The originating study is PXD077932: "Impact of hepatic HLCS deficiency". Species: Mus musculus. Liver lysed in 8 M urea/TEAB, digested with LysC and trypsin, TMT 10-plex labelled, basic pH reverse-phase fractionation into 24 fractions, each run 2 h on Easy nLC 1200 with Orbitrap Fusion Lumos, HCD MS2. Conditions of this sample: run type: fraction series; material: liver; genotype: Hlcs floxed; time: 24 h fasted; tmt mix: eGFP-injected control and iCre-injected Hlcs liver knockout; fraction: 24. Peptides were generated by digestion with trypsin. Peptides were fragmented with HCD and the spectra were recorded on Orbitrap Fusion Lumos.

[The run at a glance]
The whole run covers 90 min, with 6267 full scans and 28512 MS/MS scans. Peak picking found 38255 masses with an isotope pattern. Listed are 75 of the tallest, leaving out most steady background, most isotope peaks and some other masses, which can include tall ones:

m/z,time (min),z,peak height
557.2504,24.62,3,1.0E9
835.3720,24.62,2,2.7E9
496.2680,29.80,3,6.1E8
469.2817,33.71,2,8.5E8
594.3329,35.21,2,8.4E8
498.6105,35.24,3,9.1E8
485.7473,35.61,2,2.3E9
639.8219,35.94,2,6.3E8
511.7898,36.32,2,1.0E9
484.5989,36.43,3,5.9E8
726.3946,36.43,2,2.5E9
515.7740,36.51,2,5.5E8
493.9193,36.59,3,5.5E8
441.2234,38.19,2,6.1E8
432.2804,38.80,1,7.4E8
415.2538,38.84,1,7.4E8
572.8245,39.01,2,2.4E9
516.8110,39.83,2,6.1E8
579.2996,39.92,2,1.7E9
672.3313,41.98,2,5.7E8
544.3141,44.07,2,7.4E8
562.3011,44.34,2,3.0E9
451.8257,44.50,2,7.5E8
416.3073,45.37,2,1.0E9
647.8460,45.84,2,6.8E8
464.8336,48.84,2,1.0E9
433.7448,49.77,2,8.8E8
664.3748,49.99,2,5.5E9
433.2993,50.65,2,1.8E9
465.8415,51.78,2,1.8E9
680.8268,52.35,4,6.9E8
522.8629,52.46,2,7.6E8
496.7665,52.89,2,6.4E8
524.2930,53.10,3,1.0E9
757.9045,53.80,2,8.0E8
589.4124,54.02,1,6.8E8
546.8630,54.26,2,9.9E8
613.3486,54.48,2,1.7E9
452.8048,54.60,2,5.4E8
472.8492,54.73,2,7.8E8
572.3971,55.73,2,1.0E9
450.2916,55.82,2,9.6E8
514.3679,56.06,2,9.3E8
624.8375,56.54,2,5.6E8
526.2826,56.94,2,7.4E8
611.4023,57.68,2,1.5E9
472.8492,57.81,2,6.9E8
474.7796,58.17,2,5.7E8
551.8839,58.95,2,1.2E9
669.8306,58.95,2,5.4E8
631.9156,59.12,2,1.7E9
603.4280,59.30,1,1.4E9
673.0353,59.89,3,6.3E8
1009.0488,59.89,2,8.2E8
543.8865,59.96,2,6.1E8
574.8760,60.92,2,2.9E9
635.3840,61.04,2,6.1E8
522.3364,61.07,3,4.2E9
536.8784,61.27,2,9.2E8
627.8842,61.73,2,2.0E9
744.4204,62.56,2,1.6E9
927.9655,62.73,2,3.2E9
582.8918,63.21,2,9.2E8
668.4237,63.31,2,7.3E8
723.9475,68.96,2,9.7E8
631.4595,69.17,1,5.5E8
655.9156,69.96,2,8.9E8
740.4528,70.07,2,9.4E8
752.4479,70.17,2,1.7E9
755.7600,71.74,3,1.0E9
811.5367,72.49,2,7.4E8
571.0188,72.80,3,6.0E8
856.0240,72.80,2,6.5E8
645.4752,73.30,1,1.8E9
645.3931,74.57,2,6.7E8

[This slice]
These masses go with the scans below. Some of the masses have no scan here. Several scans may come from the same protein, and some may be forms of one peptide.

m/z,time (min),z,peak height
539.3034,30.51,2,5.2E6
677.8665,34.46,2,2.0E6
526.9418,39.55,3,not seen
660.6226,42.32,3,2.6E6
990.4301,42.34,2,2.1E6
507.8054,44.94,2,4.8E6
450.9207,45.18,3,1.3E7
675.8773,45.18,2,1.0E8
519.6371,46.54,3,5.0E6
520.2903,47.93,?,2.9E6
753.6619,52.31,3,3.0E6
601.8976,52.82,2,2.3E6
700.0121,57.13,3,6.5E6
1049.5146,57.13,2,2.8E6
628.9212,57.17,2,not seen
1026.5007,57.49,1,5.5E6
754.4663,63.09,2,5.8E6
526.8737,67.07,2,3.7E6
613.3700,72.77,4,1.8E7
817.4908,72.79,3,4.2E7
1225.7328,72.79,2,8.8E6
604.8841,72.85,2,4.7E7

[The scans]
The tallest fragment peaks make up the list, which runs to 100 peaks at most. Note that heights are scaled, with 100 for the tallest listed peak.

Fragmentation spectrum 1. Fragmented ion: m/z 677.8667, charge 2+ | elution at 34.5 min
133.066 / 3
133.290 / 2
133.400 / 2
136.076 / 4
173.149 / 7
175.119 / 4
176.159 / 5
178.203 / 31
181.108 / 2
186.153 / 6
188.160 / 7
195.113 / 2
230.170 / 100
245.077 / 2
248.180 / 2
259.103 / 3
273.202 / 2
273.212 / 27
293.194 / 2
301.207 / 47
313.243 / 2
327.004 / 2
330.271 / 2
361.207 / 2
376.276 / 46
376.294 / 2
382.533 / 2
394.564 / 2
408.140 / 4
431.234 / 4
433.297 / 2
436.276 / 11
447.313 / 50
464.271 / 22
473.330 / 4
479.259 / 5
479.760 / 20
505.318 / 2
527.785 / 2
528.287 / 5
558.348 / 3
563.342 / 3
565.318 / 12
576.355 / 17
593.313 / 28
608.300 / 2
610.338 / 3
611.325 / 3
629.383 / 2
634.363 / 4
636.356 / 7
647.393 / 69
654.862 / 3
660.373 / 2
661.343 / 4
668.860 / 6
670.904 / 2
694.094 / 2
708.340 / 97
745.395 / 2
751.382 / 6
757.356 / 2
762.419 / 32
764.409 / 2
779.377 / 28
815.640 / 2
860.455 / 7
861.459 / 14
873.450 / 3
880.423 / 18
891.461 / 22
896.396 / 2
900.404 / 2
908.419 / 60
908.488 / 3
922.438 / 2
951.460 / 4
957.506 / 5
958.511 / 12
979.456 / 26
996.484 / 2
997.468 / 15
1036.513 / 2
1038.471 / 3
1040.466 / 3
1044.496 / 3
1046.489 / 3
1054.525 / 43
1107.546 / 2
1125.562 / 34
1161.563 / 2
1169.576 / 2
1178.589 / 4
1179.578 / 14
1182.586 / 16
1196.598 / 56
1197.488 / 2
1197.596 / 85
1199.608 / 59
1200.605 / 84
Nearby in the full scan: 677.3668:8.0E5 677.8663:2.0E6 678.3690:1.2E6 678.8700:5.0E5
Possible identities:
#1 [TMT6plex]-AYEDAEAK[TMT6plex]	99%
From: cGMP-dependent protein kinase 1 (Prkg1, P0C605)
Fragment annotation: 376.28 -> y1 | 447.31 -> y2 | 576.36 -> y3 | 647.39 -> y4 | 762.42 -> y5 | 891.46 -> y6 | 1054.53 -> y7 | 301.21 -> b1 | 464.27 -> b2 | 593.31 -> b3 | 708.34 -> b4 | 779.38 -> b5 | 908.42 -> b6 | 979.46 -> b7 | 558.35 -> y3-H2O | 629.38 -> y4-H2O | 745.40 -> y5-NH3 | 873.45 -> y6-H2O | 1036.51 -> y7-H2O | 273.21 -> a1 | 436.28 -> a2 | 565.32 -> a3 | 751.38 -> a5 | 880.42 -> a6 | 951.46 -> a7 | 668.86 -> precursor-H2O^2 | 245.08 -> int(ED) | 408.14 -> int(YED) | 136.08 -> imm. Y | 230.17 -> whole tag

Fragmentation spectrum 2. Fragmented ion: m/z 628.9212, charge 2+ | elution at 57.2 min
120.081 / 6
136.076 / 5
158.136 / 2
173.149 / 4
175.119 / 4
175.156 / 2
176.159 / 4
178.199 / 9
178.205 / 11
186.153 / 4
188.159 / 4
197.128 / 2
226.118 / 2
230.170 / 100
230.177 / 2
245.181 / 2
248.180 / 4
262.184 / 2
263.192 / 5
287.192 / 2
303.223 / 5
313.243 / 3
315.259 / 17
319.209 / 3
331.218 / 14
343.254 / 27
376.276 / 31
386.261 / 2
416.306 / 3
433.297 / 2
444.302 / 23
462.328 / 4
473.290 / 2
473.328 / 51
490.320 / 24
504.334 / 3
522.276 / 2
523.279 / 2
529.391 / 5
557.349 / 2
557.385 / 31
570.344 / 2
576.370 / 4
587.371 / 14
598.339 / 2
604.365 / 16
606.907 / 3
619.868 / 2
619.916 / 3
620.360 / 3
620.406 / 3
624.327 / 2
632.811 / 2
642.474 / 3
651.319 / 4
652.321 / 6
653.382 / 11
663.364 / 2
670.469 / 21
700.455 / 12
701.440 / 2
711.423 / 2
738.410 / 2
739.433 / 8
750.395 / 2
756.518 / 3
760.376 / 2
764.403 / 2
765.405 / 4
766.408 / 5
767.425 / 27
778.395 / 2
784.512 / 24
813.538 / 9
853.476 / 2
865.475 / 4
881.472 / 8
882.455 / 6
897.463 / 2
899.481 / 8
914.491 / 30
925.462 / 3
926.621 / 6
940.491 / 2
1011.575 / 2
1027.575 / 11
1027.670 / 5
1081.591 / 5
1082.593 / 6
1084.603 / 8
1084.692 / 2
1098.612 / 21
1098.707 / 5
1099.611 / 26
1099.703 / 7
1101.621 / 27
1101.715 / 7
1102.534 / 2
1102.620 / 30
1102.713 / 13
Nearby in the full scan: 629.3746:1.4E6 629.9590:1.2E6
Possible identities:
#1 [TMT6plex]-TLLLNPK[TMT6plex]	90%
#2 [TMT6plex]-LTLLNPK[TMT6plex]	5%
From: G protein-regulated inducer of neurite outgrowth 3 (Gprin3, Q8BWS5)
Fragment annotation for the first candidate: 376.28 -> y1 | 473.33 -> y2 | 587.37 -> y3 | 700.46 -> y4 | 813.54 -> y5 | 926.62 -> y6 | 331.22 -> b1 | 444.30 -> b2 | 557.39 -> b3 | 670.47 -> b4 | 784.51 -> b5 | 570.34 -> y3-NH3 | 303.22 -> a1 | 416.31 -> a2 | 529.39 -> a3 | 642.47 -> a4 | 756.52 -> a5 | 619.92 -> precursor-H2O^2 | 620.41 -> precursor-NH3^2 | 230.17 -> whole tag

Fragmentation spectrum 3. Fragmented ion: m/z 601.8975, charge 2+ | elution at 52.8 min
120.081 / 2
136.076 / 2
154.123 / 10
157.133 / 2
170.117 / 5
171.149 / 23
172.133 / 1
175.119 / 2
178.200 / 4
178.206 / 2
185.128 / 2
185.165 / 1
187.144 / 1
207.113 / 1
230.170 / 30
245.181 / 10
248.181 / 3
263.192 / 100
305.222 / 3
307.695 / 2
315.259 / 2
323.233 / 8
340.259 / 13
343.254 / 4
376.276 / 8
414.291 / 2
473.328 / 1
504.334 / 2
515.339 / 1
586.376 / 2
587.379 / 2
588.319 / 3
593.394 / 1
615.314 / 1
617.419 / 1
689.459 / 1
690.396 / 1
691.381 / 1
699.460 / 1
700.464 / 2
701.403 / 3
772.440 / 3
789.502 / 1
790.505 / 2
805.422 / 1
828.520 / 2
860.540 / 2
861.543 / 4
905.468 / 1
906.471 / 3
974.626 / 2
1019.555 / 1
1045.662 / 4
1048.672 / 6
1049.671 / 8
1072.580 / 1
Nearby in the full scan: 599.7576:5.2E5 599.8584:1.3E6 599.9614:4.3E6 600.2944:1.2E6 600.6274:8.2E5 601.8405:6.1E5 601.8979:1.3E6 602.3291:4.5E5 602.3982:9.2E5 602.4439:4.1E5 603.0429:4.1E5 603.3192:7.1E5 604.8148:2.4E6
Possible identities:
#1 [TMT6plex]-LATALQK[TMT6plex]	85%
#2 none of these	15%
From: Tropomyosin alpha-3 chain (Tpm3, P21107) (or a close relative)
Fragment annotation: 376.28 -> y1 | 504.33 -> y2 | 617.42 -> y3 | 789.50 -> y5 | 860.54 -> y6 | 343.25 -> b1 | 414.29 -> b2 | 515.34 -> b3 | 586.38 -> b4 | 699.46 -> b5 | 315.26 -> a1 | 230.17 -> whole tag

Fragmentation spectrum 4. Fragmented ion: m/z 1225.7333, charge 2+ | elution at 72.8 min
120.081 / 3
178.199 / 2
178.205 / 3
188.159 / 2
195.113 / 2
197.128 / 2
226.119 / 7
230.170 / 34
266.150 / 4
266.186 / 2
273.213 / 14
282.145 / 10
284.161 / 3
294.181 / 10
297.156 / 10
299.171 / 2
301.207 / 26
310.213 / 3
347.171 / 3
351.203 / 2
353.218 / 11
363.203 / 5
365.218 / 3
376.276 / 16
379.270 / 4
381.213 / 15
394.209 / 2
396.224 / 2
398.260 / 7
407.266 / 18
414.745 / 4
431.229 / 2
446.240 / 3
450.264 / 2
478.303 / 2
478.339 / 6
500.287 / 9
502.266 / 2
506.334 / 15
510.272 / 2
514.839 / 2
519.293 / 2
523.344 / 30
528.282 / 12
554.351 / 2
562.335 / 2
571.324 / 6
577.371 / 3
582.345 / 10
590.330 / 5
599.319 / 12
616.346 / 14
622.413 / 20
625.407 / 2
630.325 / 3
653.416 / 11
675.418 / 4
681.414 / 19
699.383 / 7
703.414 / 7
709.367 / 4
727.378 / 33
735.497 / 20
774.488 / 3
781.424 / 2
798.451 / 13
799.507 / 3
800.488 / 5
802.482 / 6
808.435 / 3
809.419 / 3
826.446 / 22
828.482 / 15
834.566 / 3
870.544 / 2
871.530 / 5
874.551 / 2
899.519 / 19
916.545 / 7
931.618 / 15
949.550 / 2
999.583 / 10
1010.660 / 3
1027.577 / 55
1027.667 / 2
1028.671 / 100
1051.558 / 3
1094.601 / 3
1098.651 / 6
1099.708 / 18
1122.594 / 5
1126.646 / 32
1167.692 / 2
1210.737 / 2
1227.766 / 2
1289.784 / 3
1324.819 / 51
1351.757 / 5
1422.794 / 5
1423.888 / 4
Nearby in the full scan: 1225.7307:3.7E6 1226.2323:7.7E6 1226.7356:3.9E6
Possible identities:
#1 [TMT6plex]-APPSVFAQVPQAPPVLVFK[TMT6plex]	99%
From: Aspartate aminotransferase, cytoplasmic (Got1, P05201)
Fragment annotation: 376.28 -> y1 | 523.34 -> y2 | 622.41 -> y3 | 735.50 -> y4 | 834.57 -> y5 | 931.62 -> y6 | 1028.67 -> y7 | 1099.71 -> y8 | 1227.77 -> y9 | 1324.82 -> y10 | 1423.89 -> y11 | 301.21 -> b1 | 398.26 -> b2 | 582.35 -> b4 | 681.41 -> b5 | 828.48 -> b6 | 899.52 -> b7 | 1027.58 -> b8 | 1126.65 -> b9 | 1351.76 -> b11 | 1422.79 -> b12 | 1210.74 -> y9-NH3 | 273.21 -> a1 | 554.35 -> a4 | 653.42 -> a5 | 800.49 -> a6 | 999.58 -> a8 | 1098.65 -> a9 | 195.11 -> int(PP) | 197.13 -> int(VP) | 226.12 -> int(PQ) | 266.15 -> int(APP) | 282.15 -> int(PPS) | 284.16 -> int(PSV) | 294.18 -> int(PPV) | 297.16 -> int(PQA) | 299.17 -> int(AQV) | 310.21 -> int(PVL) | 347.17 -> int(FAQ) | 365.22 -> int(APPV) | 381.21 -> int(PPSV) | 394.21 -> int(PQAP) | 396.22 -> int(AQVP) | 407.27 -> int(PPVL) | 431.23 -> int(PSVF) | 446.24 -> int(VFAQ) | 502.27 -> int(PSVFA) | 506.33 -> int(PPVLV) | 528.28 -> int(PPSVF) | 590.33 -> int(PQAPPV) | 599.32 -> int(PPSVFA) | 630.33 -> int(PSVFAQ) | 120.08 -> imm. F | 230.17 -> whole tag

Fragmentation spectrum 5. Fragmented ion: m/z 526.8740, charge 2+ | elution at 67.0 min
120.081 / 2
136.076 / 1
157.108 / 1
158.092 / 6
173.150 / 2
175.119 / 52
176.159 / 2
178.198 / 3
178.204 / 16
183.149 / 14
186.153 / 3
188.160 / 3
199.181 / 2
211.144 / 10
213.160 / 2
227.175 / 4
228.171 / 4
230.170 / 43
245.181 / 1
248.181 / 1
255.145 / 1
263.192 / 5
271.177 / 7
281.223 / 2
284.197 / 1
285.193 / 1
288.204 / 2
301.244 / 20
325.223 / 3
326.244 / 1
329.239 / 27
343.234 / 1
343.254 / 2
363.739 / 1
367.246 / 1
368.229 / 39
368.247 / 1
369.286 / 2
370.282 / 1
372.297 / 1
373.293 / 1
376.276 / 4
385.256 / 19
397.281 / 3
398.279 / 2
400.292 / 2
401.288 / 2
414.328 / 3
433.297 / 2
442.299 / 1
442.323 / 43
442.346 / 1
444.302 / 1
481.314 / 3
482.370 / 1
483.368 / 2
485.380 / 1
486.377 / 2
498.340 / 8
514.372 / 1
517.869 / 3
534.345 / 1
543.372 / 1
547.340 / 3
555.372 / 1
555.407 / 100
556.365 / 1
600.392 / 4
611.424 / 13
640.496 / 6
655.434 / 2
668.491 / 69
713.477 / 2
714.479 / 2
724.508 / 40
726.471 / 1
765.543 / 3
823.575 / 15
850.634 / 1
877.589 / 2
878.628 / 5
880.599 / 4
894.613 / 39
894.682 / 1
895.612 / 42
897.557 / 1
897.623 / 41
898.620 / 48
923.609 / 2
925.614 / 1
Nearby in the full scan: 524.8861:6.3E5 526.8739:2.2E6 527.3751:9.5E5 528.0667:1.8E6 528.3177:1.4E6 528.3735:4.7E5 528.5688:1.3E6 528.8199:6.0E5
Possible identities:
#1 [TMT6plex]-VILLPLR	60%
#2 [TMT6plex]-VILLLPR	5%
#3 [TMT6plex]-VLLLLPR	5%
#4 none of these	30%
Fragment annotation for the first candidate: 175.12 -> y1 | 288.20 -> y2 | 385.26 -> y3 | 498.34 -> y4 | 611.42 -> y5 | 724.51 -> y6 | 329.24 -> b1 | 442.32 -> b2 | 555.41 -> b3 | 668.49 -> b4 | 765.54 -> b5 | 878.63 -> b6 | 157.11 -> y1-H2O | 158.09 -> y1-NH3 | 271.18 -> y2-NH3 | 367.25 -> y3-H2O | 368.23 -> y3-NH3 | 481.31 -> y4-NH3 | 301.24 -> a1 | 414.33 -> a2 | 640.50 -> a4 | 850.63 -> a6 | 517.87 -> precursor-H2O^2 | 183.15 -> int(LP-CO) | 199.18 -> int(IL-CO) | 211.14 -> int(LP) | 227.18 -> int(IL) | 230.17 -> whole tag

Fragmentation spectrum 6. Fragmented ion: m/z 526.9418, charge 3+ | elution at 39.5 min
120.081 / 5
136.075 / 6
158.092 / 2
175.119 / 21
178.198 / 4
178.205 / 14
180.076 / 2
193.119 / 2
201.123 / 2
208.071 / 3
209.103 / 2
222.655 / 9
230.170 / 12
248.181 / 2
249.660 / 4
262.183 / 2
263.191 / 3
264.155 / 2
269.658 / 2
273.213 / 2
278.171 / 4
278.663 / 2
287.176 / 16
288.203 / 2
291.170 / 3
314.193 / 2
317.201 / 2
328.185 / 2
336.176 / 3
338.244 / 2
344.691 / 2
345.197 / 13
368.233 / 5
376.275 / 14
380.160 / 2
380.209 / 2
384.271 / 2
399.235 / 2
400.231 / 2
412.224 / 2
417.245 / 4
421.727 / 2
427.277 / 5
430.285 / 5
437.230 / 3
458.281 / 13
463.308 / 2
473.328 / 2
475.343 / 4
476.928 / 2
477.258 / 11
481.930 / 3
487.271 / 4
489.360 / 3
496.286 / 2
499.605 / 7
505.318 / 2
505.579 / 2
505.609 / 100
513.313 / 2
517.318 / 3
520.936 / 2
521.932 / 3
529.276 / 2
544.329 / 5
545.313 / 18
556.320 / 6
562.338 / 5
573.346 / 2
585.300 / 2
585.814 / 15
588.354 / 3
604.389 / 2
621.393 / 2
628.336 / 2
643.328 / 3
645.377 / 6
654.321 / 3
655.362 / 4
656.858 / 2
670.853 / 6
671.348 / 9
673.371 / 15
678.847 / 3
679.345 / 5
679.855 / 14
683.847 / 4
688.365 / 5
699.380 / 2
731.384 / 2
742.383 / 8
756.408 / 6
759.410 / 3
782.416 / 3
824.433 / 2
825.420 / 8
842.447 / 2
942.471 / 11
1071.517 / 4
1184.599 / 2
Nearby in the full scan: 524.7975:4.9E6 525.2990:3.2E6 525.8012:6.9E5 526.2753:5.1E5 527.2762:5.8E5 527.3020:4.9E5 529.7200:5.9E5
Possible identities:
#1 [TMT6plex]-DLSQM[Oxidation]ADELRR	99%
From: N-terminal amino-acid N(alpha)-acetyltransferase NatA (Naa12, Q9CQX6)
Fragment annotation: 175.12 -> y1 | 222.66 -> y3^2 | 573.35 -> y4 | 287.18 -> y4^2 | 344.69 -> y5^2 | 759.41 -> y6 | 380.21 -> y6^2 | 345.20 -> b1 | 458.28 -> b2 | 545.31 -> b3 | 673.37 -> b4 | 158.09 -> y1-NH3 | 314.19 -> y2-NH3 | 427.28 -> y3-NH3 | 556.32 -> y4-NH3 | 278.17 -> y4-H2O^2 | 278.66 -> y4-NH3^2 | 671.35 -> y5-NH3 | 336.18 -> y5-NH3^2 | 742.38 -> y6-NH3 | 842.45 -> y7-CH4SO | 655.36 -> b4-H2O | 756.41 -> b5-CH4SO | 942.47 -> b7-CH4SO | 1071.52 -> b8-CH4SO | 1184.60 -> b9-CH4SO | 317.20 -> a1 | 430.29 -> a2 | 517.32 -> a3 | 645.38 -> a4 | 505.61 -> precursor-CH4SO^3 | 520.94 -> precursor-H2O^3 | 399.24 -> int(ELR) | 230.17 -> whole tag

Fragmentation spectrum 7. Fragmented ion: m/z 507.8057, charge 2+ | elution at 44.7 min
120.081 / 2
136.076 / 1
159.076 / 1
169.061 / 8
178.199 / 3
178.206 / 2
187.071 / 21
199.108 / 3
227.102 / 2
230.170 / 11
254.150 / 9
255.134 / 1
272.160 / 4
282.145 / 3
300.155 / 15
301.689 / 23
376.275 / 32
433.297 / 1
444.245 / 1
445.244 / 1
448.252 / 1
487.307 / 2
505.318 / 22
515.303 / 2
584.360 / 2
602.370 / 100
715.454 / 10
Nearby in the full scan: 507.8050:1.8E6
Possible identities:
#1 EGILPEK[TMT6plex]	99%
From: Alpha-endosulfine (Ensa, P60840)
Fragment annotation: 376.28 -> y1 | 505.32 -> y2 | 602.37 -> y3 | 715.45 -> y4 | 187.07 -> b2 | 300.16 -> b3 | 487.31 -> y2-H2O | 584.36 -> y3-H2O | 169.06 -> b2-H2O | 282.15 -> b3-H2O | 159.08 -> a2 | 272.16 -> a3 | 199.11 -> int(PE-CO) | 227.10 -> int(PE) | 230.17 -> whole tag

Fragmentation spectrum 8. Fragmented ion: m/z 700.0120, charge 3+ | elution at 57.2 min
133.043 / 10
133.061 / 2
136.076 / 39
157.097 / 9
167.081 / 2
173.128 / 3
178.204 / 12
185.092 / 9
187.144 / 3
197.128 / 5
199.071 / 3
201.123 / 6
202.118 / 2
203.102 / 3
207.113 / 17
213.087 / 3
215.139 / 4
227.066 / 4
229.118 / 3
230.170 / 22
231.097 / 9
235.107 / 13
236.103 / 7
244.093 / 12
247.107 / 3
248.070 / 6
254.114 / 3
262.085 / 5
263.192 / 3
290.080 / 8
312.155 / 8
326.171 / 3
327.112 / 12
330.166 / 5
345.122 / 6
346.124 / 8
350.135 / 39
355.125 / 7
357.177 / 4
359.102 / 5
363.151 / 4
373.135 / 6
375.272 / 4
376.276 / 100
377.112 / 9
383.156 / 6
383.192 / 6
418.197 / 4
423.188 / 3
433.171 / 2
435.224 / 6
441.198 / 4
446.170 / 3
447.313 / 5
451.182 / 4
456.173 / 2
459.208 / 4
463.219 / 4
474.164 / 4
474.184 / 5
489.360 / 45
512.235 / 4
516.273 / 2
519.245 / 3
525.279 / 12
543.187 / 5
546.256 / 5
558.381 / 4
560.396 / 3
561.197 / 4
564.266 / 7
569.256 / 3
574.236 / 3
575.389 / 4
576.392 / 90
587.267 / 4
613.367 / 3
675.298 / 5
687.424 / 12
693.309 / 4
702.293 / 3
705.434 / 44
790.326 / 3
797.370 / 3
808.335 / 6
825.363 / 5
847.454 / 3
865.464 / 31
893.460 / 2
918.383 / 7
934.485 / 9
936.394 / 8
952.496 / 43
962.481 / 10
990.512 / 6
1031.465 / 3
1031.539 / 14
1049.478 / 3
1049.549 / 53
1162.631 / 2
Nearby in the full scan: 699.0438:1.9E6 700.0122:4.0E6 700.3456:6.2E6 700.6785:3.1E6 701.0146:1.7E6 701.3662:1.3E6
Possible identities:
#1 YADLTEDQLPSC[Carbamidomethyl]ESLK[TMT6plex]	99%
From: Phosphoglycerate mutase 1 (Pgam1, Q9DBJ1)
Fragment annotation: 376.28 -> y1 | 489.36 -> y2 | 576.39 -> y3 | 705.43 -> y4 | 865.46 -> y5 | 952.50 -> y6 | 1049.55 -> y7 | 525.28 -> y7^2 | 1162.63 -> y8 | 235.11 -> b2 | 350.14 -> b3 | 463.22 -> b4 | 564.27 -> b5 | 693.31 -> b6 | 808.34 -> b7 | 936.39 -> b8 | 1049.48 -> b9 | 558.38 -> y3-H2O | 687.42 -> y4-H2O | 847.45 -> y5-H2O | 934.49 -> y6-H2O | 1031.54 -> y7-H2O | 516.27 -> y7-H2O^2 | 546.26 -> b5-H2O | 675.30 -> b6-H2O | 790.33 -> b7-H2O | 918.38 -> b8-H2O | 1031.47 -> b9-H2O | 207.11 -> a2 | 435.22 -> a4 | 157.10 -> int(PS-CO) | 167.08 -> int(PS-H2O) | 173.13 -> int(SL-CO) | 185.09 -> int(PS) | 187.14 -> int(LT-CO) | 197.13 -> int(LT-H2O) | 201.12 -> int(SL) | 203.10 -> int(TE-CO) | 213.09 -> int(TE-H2O) | 215.14 -> int(LT) | 229.12 -> int(DL) | 231.10 -> int(TE) | 244.09 -> int(DQ) | 248.07 -> int(SC[Carbamidomethyl]) | 262.09 -> int(C[Carbamidomethyl]E-CO) | 290.08 -> int(C[Carbamidomethyl]E) | 312.16 -> int(DLT-H2O) | 327.11 -> int(PSC[Carbamidomethyl]-H2O) | 330.17 -> int(DLT) | 345.12 -> int(PSC[Carbamidomethyl]) | 346.12 -> int(TED) | 355.13 -> int(EDQ-H2O) | 357.18 -> int(DQL) | 359.10 -> int(SC[Carbamidomethyl]E-H2O) | 373.14 -> int(EDQ) | 377.11 -> int(SC[Carbamidomethyl]E) | 459.21 -> int(DLTE) | 474.16 -> int(PSC[Carbamidomethyl]E) | 474.18 -> int(TEDQ) | 561.20 -> int(PSC[Carbamidomethyl]ES) | 133.04 -> imm. C(cam) | 136.08 -> imm. Y | 230.17 -> whole tag

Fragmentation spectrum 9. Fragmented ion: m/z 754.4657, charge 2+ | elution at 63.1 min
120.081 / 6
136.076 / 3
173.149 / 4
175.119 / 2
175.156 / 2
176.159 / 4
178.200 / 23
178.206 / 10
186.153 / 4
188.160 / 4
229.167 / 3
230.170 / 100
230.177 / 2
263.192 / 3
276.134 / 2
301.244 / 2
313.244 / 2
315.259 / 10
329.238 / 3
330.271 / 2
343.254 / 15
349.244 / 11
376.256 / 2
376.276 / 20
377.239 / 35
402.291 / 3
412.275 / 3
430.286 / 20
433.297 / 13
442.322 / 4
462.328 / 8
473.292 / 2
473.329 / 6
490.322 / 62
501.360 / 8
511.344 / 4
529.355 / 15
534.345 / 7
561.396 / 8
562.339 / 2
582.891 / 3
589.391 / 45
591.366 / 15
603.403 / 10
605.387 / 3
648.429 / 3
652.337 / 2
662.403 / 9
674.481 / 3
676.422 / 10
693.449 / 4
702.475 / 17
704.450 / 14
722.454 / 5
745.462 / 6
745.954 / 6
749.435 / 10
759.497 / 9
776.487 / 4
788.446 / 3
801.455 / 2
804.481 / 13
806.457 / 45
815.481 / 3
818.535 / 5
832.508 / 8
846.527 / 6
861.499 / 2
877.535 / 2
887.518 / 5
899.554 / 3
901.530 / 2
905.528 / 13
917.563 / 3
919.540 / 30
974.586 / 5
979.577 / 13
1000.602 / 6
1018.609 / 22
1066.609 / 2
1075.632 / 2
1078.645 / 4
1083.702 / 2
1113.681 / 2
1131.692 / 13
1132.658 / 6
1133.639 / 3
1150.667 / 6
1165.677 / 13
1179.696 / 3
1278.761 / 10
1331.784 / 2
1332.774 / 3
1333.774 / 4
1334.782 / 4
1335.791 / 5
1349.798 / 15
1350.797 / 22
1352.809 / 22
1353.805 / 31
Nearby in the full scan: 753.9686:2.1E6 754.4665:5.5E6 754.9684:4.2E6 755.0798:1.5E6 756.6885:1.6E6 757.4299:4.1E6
Possible identities:
#1 [TMT6plex]-FLVIGSAGTGK[TMT6plex]	99%
From: Ras-related protein Rab-4B (Rab4b, Q91ZR1)
Fragment annotation: 376.28 -> y1 | 433.30 -> y2 | 534.35 -> y3 | 591.37 -> y4 | 662.40 -> y5 | 749.44 -> y6 | 806.46 -> y7 | 919.54 -> y8 | 1018.61 -> y9 | 1131.69 -> y10 | 377.24 -> b1 | 490.32 -> b2 | 589.39 -> b3 | 702.48 -> b4 | 759.50 -> b5 | 846.53 -> b6 | 917.56 -> b7 | 974.59 -> b8 | 1075.63 -> b9 | 1132.66 -> b10 | 788.45 -> y7-H2O | 901.53 -> y8-H2O | 1000.60 -> y9-H2O | 1113.68 -> y10-H2O | 899.55 -> b7-H2O | 349.24 -> a1 | 462.33 -> a2 | 561.40 -> a3 | 674.48 -> a4 | 818.54 -> a6 | 745.46 -> precursor-H2O^2 | 745.95 -> precursor-NH3^2 | 120.08 -> imm. F | 230.17 -> whole tag
Apparently also in the isolation window: [TMT6plex]-LSVFQTINK[TMT6plex], 2+, precursor 754.47. Ions: 430.29 -> b2 | 529.36 -> b3 | 603.40 -> y3 | 676.42 -> b4 | 704.45 -> y4 | 804.48 -> b5 | 832.51 -> y5 | 905.53 -> b6 | 979.58 -> y6 | 1078.65 -> y7 | 1165.68 -> y8

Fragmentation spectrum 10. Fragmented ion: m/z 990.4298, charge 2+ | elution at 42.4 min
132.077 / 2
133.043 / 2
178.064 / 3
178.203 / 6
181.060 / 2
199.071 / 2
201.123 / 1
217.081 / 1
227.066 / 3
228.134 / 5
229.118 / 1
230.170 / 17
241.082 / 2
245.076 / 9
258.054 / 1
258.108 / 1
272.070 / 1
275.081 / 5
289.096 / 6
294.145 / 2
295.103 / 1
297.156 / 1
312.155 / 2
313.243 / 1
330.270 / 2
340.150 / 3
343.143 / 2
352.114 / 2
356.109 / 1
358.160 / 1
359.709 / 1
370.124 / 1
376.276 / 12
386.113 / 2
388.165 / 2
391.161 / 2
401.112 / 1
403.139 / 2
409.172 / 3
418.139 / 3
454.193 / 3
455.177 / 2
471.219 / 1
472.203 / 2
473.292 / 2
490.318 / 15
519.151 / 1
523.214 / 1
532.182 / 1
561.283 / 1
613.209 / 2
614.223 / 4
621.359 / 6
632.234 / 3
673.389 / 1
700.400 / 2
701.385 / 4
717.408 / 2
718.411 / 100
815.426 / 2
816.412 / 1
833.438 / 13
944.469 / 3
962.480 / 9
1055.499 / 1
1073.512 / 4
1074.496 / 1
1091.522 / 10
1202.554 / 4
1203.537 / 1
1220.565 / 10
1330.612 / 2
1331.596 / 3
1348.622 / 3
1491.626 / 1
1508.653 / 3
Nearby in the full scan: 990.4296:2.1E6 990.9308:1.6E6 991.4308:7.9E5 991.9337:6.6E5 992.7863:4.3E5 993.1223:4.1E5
Possible identities:
#1 EDLNC[Carbamidomethyl]QEEEDPMNK[TMT6plex]	99%
From: Eukaryotic translation initiation factor 3 subunit G (Eif3g, Q9Z1D1)
Fragment annotation: 376.28 -> y1 | 490.32 -> y2 | 621.36 -> y3 | 718.41 -> y4 | 833.44 -> y5 | 962.48 -> y6 | 1091.52 -> y7 | 1220.57 -> y8 | 1348.62 -> y9 | 1508.65 -> y10 | 245.08 -> b2 | 358.16 -> b3 | 472.20 -> b4 | 632.23 -> b5 | 473.29 -> y2-NH3 | 700.40 -> y4-H2O | 701.39 -> y4-NH3 | 815.43 -> y5-H2O | 816.41 -> y5-NH3 | 944.47 -> y6-H2O | 1073.51 -> y7-H2O | 1074.50 -> y7-NH3 | 1202.55 -> y8-H2O | 1203.54 -> y8-NH3 | 1330.61 -> y9-H2O | 1331.60 -> y9-NH3 | 1491.63 -> y10-NH3 | 227.07 -> b2-H2O | 340.15 -> b3-H2O | 454.19 -> b4-H2O | 455.18 -> b4-NH3 | 614.22 -> b5-H2O | 217.08 -> a2 | 201.12 -> int(DL-CO) | 228.13 -> int(LN) | 229.12 -> int(DL) | 258.11 -> int(QE) | 275.08 -> int(NC[Carbamidomethyl]) | 289.10 -> int(C[Carbamidomethyl]Q) | 343.14 -> int(PMN) | 388.17 -> int(LNC[Carbamidomethyl]) | 403.14 -> int(NC[Carbamidomethyl]Q) | 418.14 -> int(C[Carbamidomethyl]QE) | 532.18 -> int(NC[Carbamidomethyl]QE) | 133.04 -> imm. C(cam) | 230.17 -> whole tag

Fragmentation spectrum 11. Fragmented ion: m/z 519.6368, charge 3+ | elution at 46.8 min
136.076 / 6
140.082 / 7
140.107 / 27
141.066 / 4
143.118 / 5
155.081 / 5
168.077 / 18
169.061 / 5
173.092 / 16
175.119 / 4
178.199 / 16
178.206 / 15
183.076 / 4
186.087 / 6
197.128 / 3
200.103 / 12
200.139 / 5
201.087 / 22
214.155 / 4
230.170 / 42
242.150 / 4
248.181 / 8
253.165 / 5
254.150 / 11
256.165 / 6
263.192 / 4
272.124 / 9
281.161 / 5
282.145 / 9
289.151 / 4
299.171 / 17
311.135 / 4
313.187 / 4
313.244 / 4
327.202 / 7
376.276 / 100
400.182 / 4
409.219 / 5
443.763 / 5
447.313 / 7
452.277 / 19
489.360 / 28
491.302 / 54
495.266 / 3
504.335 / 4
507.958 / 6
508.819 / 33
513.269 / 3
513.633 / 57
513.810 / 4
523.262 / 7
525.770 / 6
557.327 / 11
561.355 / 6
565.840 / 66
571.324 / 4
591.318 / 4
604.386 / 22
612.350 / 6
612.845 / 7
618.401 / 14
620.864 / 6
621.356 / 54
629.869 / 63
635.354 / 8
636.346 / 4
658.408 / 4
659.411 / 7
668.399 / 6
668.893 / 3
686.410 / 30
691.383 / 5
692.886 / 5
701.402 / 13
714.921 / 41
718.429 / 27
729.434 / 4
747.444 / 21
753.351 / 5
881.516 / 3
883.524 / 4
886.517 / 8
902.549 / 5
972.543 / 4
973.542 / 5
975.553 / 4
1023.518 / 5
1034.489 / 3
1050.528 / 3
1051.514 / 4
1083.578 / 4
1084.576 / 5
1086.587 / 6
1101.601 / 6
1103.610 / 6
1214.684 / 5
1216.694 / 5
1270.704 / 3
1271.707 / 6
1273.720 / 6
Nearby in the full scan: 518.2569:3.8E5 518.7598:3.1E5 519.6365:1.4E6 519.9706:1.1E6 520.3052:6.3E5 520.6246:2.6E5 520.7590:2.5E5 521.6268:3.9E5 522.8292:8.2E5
Possible identities:
#1 QGLQNLREEIK[TMT6plex]	99%
From: Syntaxin-4 (Stx4, P70452)
Fragment annotation: 376.28 -> y1 | 489.36 -> y2 | 618.40 -> y3 | 747.44 -> y4 | 452.28 -> y5^2 | 508.82 -> y6^2 | 565.84 -> y7^2 | 629.87 -> y8^2 | 686.41 -> y9^2 | 714.92 -> y10^2 | 186.09 -> b2 | 299.17 -> b3 | 591.32 -> b10^2 | 729.43 -> y4-H2O | 886.52 -> y5-NH3 | 443.76 -> y5-NH3^2 | 557.33 -> y7-NH3^2 | 620.86 -> y8-H2O^2 | 621.36 -> y8-NH3^2 | 168.08 -> b2-H2O | 169.06 -> b2-NH3 | 281.16 -> b3-H2O | 282.15 -> b3-NH3 | 409.22 -> b4-H2O | 523.26 -> b5-H2O | 636.35 -> b6-H2O | 1050.53 -> b9-H2O | 1051.51 -> b9-NH3 | 525.77 -> b9-H2O^2 | 513.63 -> precursor-H2O^3 | 214.16 -> int(LQ-CO) | 242.15 -> int(LQ) | 230.17 -> whole tag

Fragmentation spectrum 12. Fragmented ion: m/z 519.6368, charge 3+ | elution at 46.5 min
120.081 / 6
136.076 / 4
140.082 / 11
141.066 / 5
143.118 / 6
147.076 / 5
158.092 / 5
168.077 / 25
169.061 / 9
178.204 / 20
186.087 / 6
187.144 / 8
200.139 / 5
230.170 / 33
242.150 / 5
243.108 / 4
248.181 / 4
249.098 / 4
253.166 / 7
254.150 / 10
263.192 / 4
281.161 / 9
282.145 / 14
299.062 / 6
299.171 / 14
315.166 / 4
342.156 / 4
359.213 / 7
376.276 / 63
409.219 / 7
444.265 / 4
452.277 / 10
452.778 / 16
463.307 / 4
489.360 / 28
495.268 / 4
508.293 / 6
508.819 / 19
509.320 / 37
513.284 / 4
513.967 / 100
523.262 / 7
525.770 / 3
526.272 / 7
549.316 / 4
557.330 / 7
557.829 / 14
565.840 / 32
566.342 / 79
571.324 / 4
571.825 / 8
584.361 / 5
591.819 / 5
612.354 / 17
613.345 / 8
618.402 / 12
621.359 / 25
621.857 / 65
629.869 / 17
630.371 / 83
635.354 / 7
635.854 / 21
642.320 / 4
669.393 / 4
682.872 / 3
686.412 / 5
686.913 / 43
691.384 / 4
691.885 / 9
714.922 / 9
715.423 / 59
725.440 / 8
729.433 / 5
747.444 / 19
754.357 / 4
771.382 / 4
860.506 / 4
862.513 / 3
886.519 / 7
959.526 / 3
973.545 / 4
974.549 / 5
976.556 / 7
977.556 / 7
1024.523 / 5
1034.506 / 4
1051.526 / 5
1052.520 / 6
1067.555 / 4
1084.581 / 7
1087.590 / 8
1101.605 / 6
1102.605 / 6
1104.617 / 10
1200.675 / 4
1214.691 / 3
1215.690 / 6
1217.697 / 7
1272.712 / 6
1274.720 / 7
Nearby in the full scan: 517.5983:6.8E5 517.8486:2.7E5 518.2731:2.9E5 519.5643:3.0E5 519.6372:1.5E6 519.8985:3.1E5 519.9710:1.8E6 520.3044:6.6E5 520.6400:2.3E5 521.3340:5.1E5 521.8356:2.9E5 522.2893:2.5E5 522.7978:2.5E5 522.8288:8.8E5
The same precursor as scan 11 and at about the same time. The peaks in common include that scan's y3, y4, y5^2, y6^2, y7^2, y8^2, y9^2 and y10^2.
Possible identities:
#1 QGLQNLREEIK[TMT6plex]	99%
From: Syntaxin-4 (Stx4, P70452)
Fragment annotation: 376.28 -> y1 | 489.36 -> y2 | 618.40 -> y3 | 747.44 -> y4 | 452.28 -> y5^2 | 508.82 -> y6^2 | 565.84 -> y7^2 | 629.87 -> y8^2 | 686.41 -> y9^2 | 714.92 -> y10^2 | 186.09 -> b2 | 299.17 -> b3 | 729.43 -> y4-H2O | 886.52 -> y5-NH3 | 557.33 -> y7-NH3^2 | 621.36 -> y8-NH3^2 | 168.08 -> b2-H2O | 169.06 -> b2-NH3 | 281.16 -> b3-H2O | 282.15 -> b3-NH3 | 409.22 -> b4-H2O | 523.26 -> b5-H2O | 1051.53 -> b9-NH3 | 525.77 -> b9-H2O^2 | 158.09 -> a2 | 230.17 -> whole tag | 1052.52 -> b9-NH3 iso1

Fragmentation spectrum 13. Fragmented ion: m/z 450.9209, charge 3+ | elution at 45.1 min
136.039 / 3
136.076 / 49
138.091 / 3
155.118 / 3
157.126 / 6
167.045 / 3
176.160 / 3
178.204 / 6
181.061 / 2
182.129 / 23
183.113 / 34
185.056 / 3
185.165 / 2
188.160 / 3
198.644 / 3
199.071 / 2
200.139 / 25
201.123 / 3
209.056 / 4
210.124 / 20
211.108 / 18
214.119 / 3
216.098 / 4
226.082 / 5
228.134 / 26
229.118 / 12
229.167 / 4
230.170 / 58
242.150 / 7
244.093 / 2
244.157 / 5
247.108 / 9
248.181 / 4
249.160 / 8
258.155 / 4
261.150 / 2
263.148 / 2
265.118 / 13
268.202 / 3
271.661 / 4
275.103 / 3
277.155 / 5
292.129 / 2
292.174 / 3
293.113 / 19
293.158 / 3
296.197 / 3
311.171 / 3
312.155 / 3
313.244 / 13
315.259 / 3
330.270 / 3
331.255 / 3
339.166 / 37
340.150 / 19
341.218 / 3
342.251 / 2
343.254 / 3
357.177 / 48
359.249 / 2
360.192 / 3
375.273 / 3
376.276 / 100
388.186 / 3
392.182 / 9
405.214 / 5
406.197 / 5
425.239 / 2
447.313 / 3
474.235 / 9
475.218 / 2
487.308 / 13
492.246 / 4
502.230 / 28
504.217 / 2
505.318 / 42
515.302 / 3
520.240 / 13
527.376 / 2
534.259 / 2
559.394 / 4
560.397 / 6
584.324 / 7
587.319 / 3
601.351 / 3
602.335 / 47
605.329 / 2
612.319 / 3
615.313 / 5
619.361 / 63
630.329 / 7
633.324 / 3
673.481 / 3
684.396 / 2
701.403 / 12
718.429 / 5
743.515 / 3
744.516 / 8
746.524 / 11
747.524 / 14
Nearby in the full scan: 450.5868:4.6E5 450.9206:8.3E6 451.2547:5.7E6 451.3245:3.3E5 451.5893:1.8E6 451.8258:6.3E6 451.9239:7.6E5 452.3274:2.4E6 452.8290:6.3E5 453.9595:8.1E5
Possible identities:
#1 QVEYLVNEK[TMT6plex]	99%
From: Aspartate aminotransferase, cytoplasmic (Got1, P05201)
Fragment annotation: 376.28 -> y1 | 505.32 -> y2 | 619.36 -> y3 | 718.43 -> y4 | 228.13 -> b2 | 357.18 -> b3 | 520.24 -> b4 | 633.32 -> b5 | 359.25 -> y1-NH3 | 487.31 -> y2-H2O | 244.16 -> y2-H2O^2 | 601.35 -> y3-H2O | 602.34 -> y3-NH3 | 701.40 -> y4-NH3 | 210.12 -> b2-H2O | 211.11 -> b2-NH3 | 339.17 -> b3-H2O | 340.15 -> b3-NH3 | 502.23 -> b4-H2O | 615.31 -> b5-H2O | 200.14 -> a2 | 492.25 -> a4 | 605.33 -> a5 | 201.12 -> int(VE-CO) | 214.12 -> int(VN) | 216.10 -> int(NE-CO) | 226.08 -> int(NE-H2O) | 229.12 -> int(VE) | 244.09 -> int(NE) | 249.16 -> int(YL-CO) | 265.12 -> int(EY-CO) | 275.10 -> int(EY-H2O) | 277.16 -> int(YL) | 293.11 -> int(EY) | 388.19 -> int(EYL-H2O) | 392.18 -> int(VEY) | 406.20 -> int(EYL) | 136.08 -> imm. Y | 230.17 -> whole tag

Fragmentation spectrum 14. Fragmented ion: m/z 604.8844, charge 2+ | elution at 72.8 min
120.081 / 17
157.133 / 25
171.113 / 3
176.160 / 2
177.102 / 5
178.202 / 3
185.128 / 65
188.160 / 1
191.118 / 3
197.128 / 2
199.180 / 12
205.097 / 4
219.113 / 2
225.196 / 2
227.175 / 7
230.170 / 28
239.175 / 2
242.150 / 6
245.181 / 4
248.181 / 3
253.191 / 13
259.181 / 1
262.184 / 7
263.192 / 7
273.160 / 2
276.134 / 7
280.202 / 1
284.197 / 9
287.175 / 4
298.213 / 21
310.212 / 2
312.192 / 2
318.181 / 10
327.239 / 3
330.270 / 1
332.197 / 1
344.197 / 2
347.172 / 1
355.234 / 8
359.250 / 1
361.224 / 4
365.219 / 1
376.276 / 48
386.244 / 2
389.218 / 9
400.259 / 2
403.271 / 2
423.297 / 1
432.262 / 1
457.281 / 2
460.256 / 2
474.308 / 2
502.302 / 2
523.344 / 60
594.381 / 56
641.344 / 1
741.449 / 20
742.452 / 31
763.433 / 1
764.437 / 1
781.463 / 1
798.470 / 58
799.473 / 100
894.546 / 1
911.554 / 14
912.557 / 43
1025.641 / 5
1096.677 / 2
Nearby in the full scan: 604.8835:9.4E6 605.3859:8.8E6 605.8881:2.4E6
Possible identities:
#1 IAILGFAFK[TMT6plex]	99%
From: UDP-glucose 6-dehydrogenase (Ugdh, O70475)
Fragment annotation: 376.28 -> y1 | 523.34 -> y2 | 594.38 -> y3 | 741.45 -> y4 | 798.47 -> y5 | 911.55 -> y6 | 185.13 -> b2 | 298.21 -> b3 | 359.25 -> y1-NH3 | 280.20 -> b3-H2O | 157.13 -> a2 | 171.11 -> int(LG) | 177.10 -> int(GF-CO) | 191.12 -> int(FA-CO) | 199.18 -> int(IL-CO) | 205.10 -> int(GF) | 219.11 -> int(FA) | 227.18 -> int(IL) | 276.13 -> int(GFA) | 284.20 -> int(ILG) | 318.18 -> int(LGF) | 355.23 -> int(AILG) | 389.22 -> int(LGFA) | 120.08 -> imm. F | 230.17 -> whole tag

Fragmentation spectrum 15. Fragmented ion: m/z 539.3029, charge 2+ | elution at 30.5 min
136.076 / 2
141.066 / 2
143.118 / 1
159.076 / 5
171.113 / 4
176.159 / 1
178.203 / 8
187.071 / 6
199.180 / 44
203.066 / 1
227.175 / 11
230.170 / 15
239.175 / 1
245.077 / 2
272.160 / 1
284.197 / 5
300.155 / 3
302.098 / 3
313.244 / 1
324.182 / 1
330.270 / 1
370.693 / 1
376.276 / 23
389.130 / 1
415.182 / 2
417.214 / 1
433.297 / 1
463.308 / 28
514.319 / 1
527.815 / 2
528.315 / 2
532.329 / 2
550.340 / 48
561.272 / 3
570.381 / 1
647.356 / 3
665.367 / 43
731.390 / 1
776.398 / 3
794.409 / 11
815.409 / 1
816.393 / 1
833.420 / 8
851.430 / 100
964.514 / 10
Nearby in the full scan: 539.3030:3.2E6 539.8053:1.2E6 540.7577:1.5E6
Possible identities:
#1 ILGEDSSK[TMT6plex]	99%
From: Serpin B6 (Serpinb6, Q60854)
Fragment annotation: 376.28 -> y1 | 463.31 -> y2 | 550.34 -> y3 | 665.37 -> y4 | 794.41 -> y5 | 851.43 -> y6 | 964.51 -> y7 | 227.18 -> b2 | 284.20 -> b3 | 532.33 -> y3-H2O | 647.36 -> y4-H2O | 324.18 -> y4-H2O^2 | 776.40 -> y5-H2O | 833.42 -> y6-H2O | 417.21 -> y6-H2O^2 | 199.18 -> a2 | 143.12 -> int(LG-CO) | 159.08 -> int(GE-CO) | 171.11 -> int(LG) | 187.07 -> int(GE) | 203.07 -> int(DS) | 245.08 -> int(ED) | 300.16 -> int(LGE) | 302.10 -> int(GED) | 389.13 -> int(GEDS) | 415.18 -> int(LGED) | 230.17 -> whole tag

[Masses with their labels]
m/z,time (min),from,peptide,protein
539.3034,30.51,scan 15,ILGEDSSK[TMT6plex],Serpinb6
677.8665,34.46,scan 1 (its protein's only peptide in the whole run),[TMT6plex]-AYEDAEAK[TMT6plex],Prkg1 (rests on one peptide)
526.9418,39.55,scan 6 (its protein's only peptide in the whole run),[TMT6plex]-DLSQM[Oxidation]ADELRR,Naa12 (rests on one peptide)
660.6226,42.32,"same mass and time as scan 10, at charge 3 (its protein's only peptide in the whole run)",EDLNC[Carbamidomethyl]QEEEDPMNK[TMT6plex],Eif3g (rests on one peptide)
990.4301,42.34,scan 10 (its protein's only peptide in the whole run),EDLNC[Carbamidomethyl]QEEEDPMNK[TMT6plex],Eif3g (rests on one peptide)
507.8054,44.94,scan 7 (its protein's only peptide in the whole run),EGILPEK[TMT6plex],Ensa (rests on one peptide)
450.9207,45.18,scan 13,QVEYLVNEK[TMT6plex],Got1
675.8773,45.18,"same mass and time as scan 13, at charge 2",QVEYLVNEK[TMT6plex],Got1
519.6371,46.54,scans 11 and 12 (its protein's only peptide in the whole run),QGLQNLREEIK[TMT6plex],Stx4 (rests on one peptide)
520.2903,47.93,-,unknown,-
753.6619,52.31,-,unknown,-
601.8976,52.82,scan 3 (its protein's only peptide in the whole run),[TMT6plex]-LATALQK[TMT6plex],Tpm3 (or a close relative) (rests on one peptide)
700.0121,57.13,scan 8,YADLTEDQLPSC[Carbamidomethyl]ESLK[TMT6plex],Pgam1
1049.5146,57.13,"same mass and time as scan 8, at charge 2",YADLTEDQLPSC[Carbamidomethyl]ESLK[TMT6plex],Pgam1
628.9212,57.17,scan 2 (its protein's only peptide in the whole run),[TMT6plex]-TLLLNPK[TMT6plex],Gprin3 (rests on one peptide)
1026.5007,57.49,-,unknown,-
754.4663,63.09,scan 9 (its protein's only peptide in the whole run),[TMT6plex]-FLVIGSAGTGK[TMT6plex],Rab4b (rests on one peptide)
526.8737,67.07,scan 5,[TMT6plex]-VILLPLR (uncertain),-
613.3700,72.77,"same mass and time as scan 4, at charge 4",[TMT6plex]-APPSVFAQVPQAPPVLVFK[TMT6plex],Got1
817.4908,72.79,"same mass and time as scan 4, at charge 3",[TMT6plex]-APPSVFAQVPQAPPVLVFK[TMT6plex],Got1
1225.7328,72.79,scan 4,[TMT6plex]-APPSVFAQVPQAPPVLVFK[TMT6plex],Got1
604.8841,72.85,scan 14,IAILGFAFK[TMT6plex],Ugdh

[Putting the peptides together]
- Scans 4 and 13: 2 peptides of Aspartate aminotransferase, cytoplasmic (Got1, P05201). These scans cover residues 2-20 and 370-378 of its 413 residues.